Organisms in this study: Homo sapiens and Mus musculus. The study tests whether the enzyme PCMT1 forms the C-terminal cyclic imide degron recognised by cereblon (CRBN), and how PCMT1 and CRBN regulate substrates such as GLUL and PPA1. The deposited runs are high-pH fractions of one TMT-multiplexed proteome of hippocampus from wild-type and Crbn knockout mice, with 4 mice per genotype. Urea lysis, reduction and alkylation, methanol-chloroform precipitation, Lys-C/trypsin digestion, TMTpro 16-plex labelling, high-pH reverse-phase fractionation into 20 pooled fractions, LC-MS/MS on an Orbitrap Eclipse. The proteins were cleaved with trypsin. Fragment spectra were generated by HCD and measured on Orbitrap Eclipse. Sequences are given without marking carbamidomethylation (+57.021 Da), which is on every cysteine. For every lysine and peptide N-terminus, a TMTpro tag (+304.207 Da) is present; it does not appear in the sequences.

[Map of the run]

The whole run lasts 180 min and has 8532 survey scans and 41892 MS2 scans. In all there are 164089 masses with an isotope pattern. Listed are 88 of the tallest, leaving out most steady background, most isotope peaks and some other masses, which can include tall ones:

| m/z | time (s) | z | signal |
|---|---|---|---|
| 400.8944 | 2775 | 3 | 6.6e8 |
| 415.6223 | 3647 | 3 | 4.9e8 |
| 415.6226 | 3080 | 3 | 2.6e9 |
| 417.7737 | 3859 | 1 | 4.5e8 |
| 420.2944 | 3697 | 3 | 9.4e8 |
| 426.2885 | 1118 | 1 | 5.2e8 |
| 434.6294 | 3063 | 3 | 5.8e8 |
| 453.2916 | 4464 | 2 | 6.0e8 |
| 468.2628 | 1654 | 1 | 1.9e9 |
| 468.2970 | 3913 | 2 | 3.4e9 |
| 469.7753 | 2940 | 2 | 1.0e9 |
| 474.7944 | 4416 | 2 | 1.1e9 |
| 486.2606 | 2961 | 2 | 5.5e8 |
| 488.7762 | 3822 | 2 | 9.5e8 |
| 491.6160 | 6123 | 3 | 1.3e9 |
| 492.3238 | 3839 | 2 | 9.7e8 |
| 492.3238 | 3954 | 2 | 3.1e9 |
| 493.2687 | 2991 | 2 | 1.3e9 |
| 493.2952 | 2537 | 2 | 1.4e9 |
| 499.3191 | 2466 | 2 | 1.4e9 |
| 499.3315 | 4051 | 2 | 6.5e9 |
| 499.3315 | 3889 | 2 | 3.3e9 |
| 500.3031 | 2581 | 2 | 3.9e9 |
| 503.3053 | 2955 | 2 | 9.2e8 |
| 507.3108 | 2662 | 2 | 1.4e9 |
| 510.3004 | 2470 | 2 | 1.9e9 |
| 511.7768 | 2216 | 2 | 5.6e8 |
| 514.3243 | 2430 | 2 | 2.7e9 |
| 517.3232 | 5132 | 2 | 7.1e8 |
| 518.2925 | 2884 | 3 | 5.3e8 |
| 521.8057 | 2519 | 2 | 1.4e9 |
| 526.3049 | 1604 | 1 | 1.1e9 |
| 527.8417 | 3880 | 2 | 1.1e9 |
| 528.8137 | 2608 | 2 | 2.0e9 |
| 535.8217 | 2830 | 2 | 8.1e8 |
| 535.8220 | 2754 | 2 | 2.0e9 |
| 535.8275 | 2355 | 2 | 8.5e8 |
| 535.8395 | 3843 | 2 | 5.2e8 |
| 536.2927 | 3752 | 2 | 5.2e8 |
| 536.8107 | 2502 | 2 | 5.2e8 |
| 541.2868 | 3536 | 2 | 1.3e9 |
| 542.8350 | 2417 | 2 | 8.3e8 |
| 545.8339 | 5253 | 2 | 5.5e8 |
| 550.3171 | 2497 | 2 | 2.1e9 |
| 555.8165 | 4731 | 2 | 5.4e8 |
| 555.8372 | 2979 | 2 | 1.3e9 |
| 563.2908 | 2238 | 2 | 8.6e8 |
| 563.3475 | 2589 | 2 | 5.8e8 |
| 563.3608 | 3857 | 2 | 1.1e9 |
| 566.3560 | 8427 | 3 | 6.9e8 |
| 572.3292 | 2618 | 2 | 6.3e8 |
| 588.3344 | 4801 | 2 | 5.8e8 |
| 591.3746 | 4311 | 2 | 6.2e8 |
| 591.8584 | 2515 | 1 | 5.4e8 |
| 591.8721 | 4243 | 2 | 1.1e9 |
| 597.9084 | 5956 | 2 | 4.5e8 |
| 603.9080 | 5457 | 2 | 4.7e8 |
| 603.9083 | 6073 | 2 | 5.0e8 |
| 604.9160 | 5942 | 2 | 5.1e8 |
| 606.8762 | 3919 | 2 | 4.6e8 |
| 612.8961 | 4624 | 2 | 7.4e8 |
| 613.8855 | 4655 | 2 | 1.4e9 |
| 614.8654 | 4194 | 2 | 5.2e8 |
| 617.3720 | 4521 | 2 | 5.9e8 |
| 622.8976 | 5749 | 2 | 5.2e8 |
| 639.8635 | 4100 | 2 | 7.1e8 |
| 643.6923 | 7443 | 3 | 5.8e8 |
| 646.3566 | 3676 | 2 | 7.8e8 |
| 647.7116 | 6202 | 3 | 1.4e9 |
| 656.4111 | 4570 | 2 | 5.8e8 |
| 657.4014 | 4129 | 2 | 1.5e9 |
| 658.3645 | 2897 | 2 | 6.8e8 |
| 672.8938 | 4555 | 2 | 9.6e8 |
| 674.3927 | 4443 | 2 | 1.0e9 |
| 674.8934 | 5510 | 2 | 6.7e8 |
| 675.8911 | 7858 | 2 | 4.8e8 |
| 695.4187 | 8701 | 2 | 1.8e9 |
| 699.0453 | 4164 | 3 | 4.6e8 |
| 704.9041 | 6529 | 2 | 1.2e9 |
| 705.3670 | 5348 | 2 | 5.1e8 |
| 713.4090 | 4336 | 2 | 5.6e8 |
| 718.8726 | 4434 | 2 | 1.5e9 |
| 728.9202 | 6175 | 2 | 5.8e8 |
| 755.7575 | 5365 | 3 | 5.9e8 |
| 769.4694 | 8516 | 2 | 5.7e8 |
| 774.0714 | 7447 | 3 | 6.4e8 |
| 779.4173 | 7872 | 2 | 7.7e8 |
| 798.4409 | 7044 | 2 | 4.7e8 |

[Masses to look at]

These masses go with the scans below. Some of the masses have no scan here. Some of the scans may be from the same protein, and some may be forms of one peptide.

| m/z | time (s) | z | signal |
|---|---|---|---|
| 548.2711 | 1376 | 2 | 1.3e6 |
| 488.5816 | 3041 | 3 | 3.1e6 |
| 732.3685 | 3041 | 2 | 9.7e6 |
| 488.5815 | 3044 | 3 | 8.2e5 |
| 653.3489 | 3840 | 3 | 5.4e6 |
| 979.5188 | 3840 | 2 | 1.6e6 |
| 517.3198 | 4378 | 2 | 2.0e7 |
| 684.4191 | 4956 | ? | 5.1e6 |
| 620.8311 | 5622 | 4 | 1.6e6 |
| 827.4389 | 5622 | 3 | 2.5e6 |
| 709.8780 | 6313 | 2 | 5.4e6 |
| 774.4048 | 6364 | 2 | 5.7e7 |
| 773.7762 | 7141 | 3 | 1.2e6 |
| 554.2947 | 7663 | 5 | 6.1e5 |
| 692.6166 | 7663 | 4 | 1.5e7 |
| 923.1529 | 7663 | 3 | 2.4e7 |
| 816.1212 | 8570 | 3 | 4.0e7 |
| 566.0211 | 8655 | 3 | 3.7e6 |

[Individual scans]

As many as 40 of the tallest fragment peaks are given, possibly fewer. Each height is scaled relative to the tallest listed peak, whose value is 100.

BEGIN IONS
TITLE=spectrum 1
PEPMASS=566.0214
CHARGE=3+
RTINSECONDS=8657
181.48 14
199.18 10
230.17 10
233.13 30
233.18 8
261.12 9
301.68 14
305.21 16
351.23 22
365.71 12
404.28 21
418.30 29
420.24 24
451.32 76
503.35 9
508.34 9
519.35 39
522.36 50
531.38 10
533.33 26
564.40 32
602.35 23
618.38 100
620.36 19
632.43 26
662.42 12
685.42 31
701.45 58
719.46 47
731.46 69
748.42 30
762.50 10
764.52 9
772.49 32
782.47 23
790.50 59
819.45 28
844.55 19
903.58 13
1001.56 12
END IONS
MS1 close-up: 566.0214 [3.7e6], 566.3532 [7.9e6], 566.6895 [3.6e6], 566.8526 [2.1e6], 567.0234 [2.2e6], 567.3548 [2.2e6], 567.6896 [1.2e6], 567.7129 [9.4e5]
Fragment assignments: [(305.21, "cleaved tag"), (420.24, "b1"), (451.32, "y1"), (533.33, "b2"), (564.40, "y2"), (602.35, "b3-18"), (620.36, "b3"), (748.42, "b4"), (764.52, "y4"), (819.45, "b5"), (1001.56, "b7-18")]
Possible identities: {"DLSQALSLIK": "99%"}

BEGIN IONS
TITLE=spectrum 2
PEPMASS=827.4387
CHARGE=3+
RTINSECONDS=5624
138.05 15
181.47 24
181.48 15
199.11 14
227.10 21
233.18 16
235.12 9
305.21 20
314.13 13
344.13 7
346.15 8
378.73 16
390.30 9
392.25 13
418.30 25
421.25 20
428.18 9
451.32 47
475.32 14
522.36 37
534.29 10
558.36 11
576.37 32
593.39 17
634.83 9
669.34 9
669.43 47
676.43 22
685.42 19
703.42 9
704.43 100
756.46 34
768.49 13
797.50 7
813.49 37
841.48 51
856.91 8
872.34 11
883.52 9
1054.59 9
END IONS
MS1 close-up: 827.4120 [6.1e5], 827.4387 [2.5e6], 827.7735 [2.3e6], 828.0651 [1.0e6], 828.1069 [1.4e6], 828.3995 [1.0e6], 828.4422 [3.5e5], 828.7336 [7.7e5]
Fragment assignments: [(199.11, "int(PE-28)"), (227.10, "int(PE)"), (235.12, "int(HP)"), (305.21, "cleaved tag"), (314.13, "int(PES)"), (390.30, "a1"), (418.30, "b1"), (421.25, "b5^2"), (428.18, "int(PESN)"), (451.32, "y1"), (475.32, "b2"), (522.36, "y2"), (534.29, "b7^2"), (558.36, "b3-18"), (576.37, "b3"), (634.83, "b9^2"), (669.34, "b10-18^2"), (669.43, "y3"), (676.43, "a4"), (704.43, "b4"), (768.49, "y4"), (813.49, "a5"), (841.48, "b5"), (856.91, "b14^2"), (883.52, "y5"), (1054.59, "y7")]
Possible identities: {"LGTQHPESNSAGNDVFAK": "99%"}

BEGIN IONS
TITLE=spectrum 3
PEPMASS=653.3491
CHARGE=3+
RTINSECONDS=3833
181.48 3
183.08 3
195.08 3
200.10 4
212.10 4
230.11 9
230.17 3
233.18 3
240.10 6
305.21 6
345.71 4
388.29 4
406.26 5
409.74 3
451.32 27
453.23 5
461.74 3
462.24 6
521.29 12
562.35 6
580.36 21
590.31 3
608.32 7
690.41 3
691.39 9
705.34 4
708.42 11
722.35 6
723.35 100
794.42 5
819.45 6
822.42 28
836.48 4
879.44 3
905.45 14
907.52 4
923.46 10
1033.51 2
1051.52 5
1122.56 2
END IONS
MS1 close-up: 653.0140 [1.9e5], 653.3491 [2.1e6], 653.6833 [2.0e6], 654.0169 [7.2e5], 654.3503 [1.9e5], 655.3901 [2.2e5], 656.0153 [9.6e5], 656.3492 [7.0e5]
Fragment assignments: [(200.10, "int(QA)"), (212.10, "int(TQ-18)"), (230.11, "int(TQ)"), (305.21, "cleaved tag"), (345.71, "y3-18^2"), (406.26, "b1"), (409.74, "y4-18^2"), (451.32, "y1"), (521.29, "b2"), (562.35, "y2-18"), (580.36, "y2"), (590.31, "b3-18"), (608.32, "b3"), (690.41, "y3-18"), (691.39, "y3-17"), (705.34, "b4-18"), (708.42, "y3"), (723.35, "b4"), (794.42, "a5"), (819.45, "y4-17"), (822.42, "b5"), (836.48, "y4"), (905.45, "b6-18"), (907.52, "y5"), (923.46, "b6"), (1033.51, "b7-18"), (1051.52, "b7"), (1122.56, "b8")]
Possible identities: {"TDSDVTQAQQEK": "99%"}

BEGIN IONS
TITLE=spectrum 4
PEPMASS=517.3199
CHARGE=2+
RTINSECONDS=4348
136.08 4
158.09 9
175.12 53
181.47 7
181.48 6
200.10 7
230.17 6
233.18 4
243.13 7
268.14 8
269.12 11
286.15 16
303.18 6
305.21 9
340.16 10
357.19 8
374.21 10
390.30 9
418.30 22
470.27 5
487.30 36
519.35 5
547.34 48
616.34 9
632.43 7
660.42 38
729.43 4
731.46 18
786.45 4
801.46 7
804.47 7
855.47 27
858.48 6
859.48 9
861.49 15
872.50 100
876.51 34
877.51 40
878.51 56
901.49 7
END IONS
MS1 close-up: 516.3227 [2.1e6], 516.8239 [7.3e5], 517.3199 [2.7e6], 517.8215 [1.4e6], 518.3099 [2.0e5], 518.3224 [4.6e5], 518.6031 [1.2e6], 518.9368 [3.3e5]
Fragment assignments: [(158.09, "y1-17"), (175.12, "y1"), (200.10, "int(AGA)"), (243.13, "int(EL)"), (286.15, "y3-17"), (303.18, "y3"), (305.21, "cleaved tag"), (357.19, "y4-17"), (374.21, "y4"), (390.30, "a1"), (418.30, "b1"), (470.27, "y5-17"), (487.30, "y5"), (519.35, "a2"), (547.34, "b2"), (616.34, "y6"), (632.43, "a3"), (660.42, "b3"), (731.46, "b4")]
Possible identities: {"LELAGAR": "95%"}

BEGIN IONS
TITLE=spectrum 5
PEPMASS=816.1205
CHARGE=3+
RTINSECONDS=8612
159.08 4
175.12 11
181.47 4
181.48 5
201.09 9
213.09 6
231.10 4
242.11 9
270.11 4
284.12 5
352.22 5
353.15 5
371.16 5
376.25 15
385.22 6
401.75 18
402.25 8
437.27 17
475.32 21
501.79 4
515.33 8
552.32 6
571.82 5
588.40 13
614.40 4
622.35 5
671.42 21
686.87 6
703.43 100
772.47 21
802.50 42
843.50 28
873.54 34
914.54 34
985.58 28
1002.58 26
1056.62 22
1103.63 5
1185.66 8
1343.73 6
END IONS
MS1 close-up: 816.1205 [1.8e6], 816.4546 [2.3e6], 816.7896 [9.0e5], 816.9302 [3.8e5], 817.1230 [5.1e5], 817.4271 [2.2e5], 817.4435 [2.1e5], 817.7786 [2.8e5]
Fragment assignments: [(159.08, "int(TG)"), (175.12, "y1"), (201.09, "int(AE)"), (213.09, "int(ET-18)"), (231.10, "int(ET)"), (376.25, "b1"), (385.22, "y4-17"), (402.25, "y4"), (475.32, "b2"), (515.33, "y5"), (588.40, "b3"), (614.40, "y6"), (671.42, "y7"), (703.43, "b4"), (772.47, "y8"), (802.50, "b5"), (843.50, "y9"), (873.54, "b6"), (914.54, "y10"), (985.58, "y11"), (1002.58, "b7"), (1056.62, "y12"), (1103.63, "b8"), (1185.66, "y13"), (1343.73, "y15")]
Possible identities: {"AVLDVAETGTEAAAATGVIGGIR": "99%"}

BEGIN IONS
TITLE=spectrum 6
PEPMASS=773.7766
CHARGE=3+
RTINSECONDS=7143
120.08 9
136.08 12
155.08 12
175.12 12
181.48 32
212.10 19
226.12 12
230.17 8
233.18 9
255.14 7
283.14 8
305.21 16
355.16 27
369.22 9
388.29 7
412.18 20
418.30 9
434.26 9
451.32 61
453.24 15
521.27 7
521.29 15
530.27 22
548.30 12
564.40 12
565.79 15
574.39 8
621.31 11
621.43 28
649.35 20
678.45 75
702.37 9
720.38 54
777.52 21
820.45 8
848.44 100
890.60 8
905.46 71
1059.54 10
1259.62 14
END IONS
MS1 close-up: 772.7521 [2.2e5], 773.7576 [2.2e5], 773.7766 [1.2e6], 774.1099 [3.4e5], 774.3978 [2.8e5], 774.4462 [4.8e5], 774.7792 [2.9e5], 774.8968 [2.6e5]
Fragment assignments: [(155.08, "int(GP)"), (212.10, "int(GPG)"), (226.12, "int(PGA)"), (283.14, "int(QGP)"), (305.21, "cleaved tag"), (355.16, "int(PGAE)"), (434.26, "b1"), (451.32, "y1"), (548.30, "b2"), (564.40, "y2"), (621.43, "y3"), (649.35, "b3"), (678.45, "y4"), (702.37, "b4-18"), (720.38, "b4"), (777.52, "y5"), (820.45, "a5"), (848.44, "b5"), (890.60, "y6"), (905.46, "b6"), (1059.54, "b8"), (1259.62, "b10")]
Possible identities: {"ENTAQGPGAEVALVGGLK": "99%"}

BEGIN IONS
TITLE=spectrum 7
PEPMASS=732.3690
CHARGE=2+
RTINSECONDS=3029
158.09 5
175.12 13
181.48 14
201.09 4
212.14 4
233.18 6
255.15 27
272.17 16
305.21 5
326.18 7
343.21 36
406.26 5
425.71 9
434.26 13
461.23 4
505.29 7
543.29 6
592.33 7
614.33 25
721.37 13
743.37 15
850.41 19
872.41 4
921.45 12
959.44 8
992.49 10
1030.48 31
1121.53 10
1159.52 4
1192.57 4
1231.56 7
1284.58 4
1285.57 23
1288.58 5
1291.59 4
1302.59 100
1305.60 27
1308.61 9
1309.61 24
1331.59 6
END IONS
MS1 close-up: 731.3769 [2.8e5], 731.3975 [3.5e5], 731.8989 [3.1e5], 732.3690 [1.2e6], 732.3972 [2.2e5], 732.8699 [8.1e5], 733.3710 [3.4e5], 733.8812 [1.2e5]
Fragment assignments: [(158.09, "y1-17"), (175.12, "y1"), (201.09, "int(EA)"), (255.15, "y2-17"), (272.17, "y2"), (305.21, "cleaved tag"), (326.18, "y3-17"), (343.21, "y3"), (406.26, "a1"), (434.26, "b1"), (505.29, "b2"), (543.29, "y5"), (592.33, "b3"), (614.33, "y6"), (721.37, "b4"), (743.37, "y7"), (850.41, "b5"), (872.41, "y8"), (921.45, "b6"), (959.44, "y9"), (992.49, "b7"), (1030.48, "y10"), (1121.53, "b8"), (1192.57, "b9")]
Possible identities: {"EASEEAAEAPR": "99%"}

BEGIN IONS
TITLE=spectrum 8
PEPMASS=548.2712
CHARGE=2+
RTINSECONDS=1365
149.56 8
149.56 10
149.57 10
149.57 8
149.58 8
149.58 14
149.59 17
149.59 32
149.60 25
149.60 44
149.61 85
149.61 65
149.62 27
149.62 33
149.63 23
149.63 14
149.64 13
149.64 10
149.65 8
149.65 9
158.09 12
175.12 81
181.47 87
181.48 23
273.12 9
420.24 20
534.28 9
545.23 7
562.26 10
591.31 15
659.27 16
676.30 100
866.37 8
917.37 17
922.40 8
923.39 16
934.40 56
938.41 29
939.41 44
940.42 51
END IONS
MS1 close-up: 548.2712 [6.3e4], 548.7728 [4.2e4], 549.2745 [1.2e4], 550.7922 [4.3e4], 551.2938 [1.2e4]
Fragment assignments: [(158.09, "y1-17"), (175.12, "y1"), (273.12, "y2-17"), (420.24, "b1"), (534.28, "b2"), (545.23, "y5-17"), (562.26, "y5"), (591.31, "b3"), (659.27, "y6-17"), (676.30, "y6")]
Possible identities: {"DNGQSDR": "90%"}

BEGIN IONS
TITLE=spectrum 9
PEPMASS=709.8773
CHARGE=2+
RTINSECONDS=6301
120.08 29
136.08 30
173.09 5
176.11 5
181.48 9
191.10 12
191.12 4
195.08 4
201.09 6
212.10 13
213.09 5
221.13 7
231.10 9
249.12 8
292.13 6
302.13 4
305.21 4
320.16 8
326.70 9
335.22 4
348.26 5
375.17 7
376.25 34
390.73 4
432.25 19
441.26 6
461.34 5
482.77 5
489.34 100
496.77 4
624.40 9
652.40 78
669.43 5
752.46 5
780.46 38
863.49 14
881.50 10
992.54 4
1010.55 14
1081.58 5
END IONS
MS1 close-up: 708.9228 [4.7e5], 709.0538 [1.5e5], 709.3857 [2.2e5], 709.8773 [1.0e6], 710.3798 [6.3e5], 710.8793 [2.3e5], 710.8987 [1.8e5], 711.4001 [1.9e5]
Fragment assignments: [(120.08, "Imm-F"), (136.08, "Imm-Y"), (173.09, "y2-18"), (191.10, "y2"), (201.09, "int(EA)"), (213.09, "int(TE-18)"), (221.13, "int(FT-28)"), (231.10, "int(TE)"), (249.12, "int(FT)"), (292.13, "int(YQ)"), (302.13, "int(TEA)"), (305.21, "cleaved tag"), (320.16, "y3-18"), (348.26, "a1"), (376.25, "b1"), (461.34, "a2"), (489.34, "b2"), (624.40, "a3"), (652.40, "b3"), (752.46, "a4"), (780.46, "b4"), (863.49, "b5-18"), (881.50, "b5"), (992.54, "b6-18"), (1010.55, "b6"), (1081.58, "b7")]
Possible identities: {"ALYQTEAFTA": "99%"}

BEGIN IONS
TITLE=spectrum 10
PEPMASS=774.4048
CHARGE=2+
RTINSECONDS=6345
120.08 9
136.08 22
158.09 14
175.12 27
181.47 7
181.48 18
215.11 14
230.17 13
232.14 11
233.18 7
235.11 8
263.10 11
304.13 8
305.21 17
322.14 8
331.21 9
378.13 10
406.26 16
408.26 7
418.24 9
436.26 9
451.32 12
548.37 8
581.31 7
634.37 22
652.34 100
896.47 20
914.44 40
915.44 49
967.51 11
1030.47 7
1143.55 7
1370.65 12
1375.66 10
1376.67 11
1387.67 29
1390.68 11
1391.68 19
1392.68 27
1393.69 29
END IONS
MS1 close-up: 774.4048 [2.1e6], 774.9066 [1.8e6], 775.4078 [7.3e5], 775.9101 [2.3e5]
Fragment assignments: [(120.08, "Imm-F"), (136.08, "Imm-Y"), (158.09, "y1-17"), (175.12, "y1"), (215.11, "y2-17"), (232.14, "y2"), (235.11, "int(AY)"), (263.10, "int(DF)"), (304.13, "int(AYS-18)"), (305.21, "cleaved tag"), (322.14, "int(AYS)"), (331.21, "y3"), (378.13, "int(DFD)"), (406.26, "b1"), (418.24, "y4"), (581.31, "y5"), (634.37, "b3"), (652.34, "y6"), (896.47, "b5"), (914.44, "y8"), (967.51, "b6")]
Possible identities: {"TIDFDAYSVGR": "99%"}

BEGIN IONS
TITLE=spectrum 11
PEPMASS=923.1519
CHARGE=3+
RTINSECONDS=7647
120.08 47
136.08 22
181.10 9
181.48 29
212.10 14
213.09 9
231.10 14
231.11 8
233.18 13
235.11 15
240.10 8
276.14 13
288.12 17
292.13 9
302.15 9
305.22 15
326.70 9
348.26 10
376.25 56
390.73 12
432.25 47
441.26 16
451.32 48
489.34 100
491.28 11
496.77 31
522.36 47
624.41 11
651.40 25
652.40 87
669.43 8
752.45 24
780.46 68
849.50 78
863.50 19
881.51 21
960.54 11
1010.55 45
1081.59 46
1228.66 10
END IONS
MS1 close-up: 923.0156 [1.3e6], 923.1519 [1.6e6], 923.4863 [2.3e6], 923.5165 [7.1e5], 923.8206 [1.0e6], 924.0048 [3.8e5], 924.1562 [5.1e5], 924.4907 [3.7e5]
Compared with scan 9, the neutral mass is about 1348.69 Da heavier. Shared peaks include that scan's b1, b2, b3, b4, b5, b6 and b7.
Fragment assignments: [(120.08, "Imm-F"), (136.08, "Imm-Y"), (213.09, "int(TE-18)"), (231.10, "int(TE)"), (276.14, "int(FQ)"), (288.12, "int(TAD)"), (292.13, "int(YQ)"), (305.22, "cleaved tag"), (348.26, "a1"), (376.25, "b1"), (451.32, "y1"), (489.34, "b2"), (522.36, "y2"), (624.41, "a3"), (651.40, "y3"), (652.40, "b3"), (752.45, "y4"), (780.46, "b4"), (849.50, "y5"), (863.50, "b5-18"), (881.51, "b5"), (960.54, "y6-17"), (1010.55, "b6"), (1081.59, "b7"), (1228.66, "b8")]
Possible identities: {"ALYQTEAFTADFQQPTEAK": "99%"}

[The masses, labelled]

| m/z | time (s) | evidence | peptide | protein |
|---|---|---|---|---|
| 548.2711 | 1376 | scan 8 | DNGQSDR | Crmp1 |
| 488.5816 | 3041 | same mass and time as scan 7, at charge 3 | EASEEAAEAPR | Clic6 |
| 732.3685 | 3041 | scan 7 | EASEEAAEAPR | Clic6 |
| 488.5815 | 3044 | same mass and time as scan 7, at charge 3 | EASEEAAEAPR | Clic6 |
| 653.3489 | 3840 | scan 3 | TDSDVTQAQQEK | Angel2 |
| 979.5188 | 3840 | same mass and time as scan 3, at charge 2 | TDSDVTQAQQEK | Angel2 |
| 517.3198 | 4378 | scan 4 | LELAGAR | Arhgef18 (or a close relative) |
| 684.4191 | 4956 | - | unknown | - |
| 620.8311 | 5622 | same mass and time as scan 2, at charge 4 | LGTQHPESNSAGNDVFAK | Clic6 |
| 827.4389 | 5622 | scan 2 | LGTQHPESNSAGNDVFAK | Clic6 |
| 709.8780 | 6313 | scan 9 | ALYQTEAFTA | Serpina3k (or a close relative) |
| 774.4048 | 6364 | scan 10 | TIDFDAYSVGR | Crmp1 |
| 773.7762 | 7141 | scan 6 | ENTAQGPGAEVALVGGLK | Angel2 |
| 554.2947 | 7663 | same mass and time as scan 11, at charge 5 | ALYQTEAFTADFQQPTEAK | Serpina3k |
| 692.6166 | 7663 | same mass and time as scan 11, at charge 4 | ALYQTEAFTADFQQPTEAK | Serpina3k |
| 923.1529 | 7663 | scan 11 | ALYQTEAFTADFQQPTEAK | Serpina3k |
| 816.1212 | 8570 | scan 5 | AVLDVAETGTEAAAATGVIGGIR | Serpina3k |
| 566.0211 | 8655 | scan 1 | DLSQALSLIK | Arhgef18 |

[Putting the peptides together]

- Scans 1 and 4: 2 peptides of Rho guanine nucleotide exchange factor 18 (Arhgef18, Q6P9R4). These scans cover residues 664-673 and 1119-1125 of its 1405 residues. 1 of the peptides could also come from a close relative.
- Scans 2 and 7: 2 peptides of Chloride intracellular channel protein 6 (Clic6, Q8BHB9). These scans cover residues 38-48 and 451-468 of its 596 residues.
- Scans 3 and 6: 2 peptides of Protein angel homolog 2 (Angel2, Q8K1C0). These scans cover residues 420-431 and 488-505 of its 544 residues.
- Scans 5, 9 and 11: 3 peptides of Serine protease inhibitor A3K (Serpina3k, P07759). These scans cover residues 158-176 and 361-383 of its 418 residues. 1 of the peptides could also come from a close relative.
- Scans 8 and 10: 2 peptides of Dihydropyrimidinase-related protein 1 (Crmp1, Q6P1J1). These scans cover residues 47-57 and 124-130 of its 686 residues.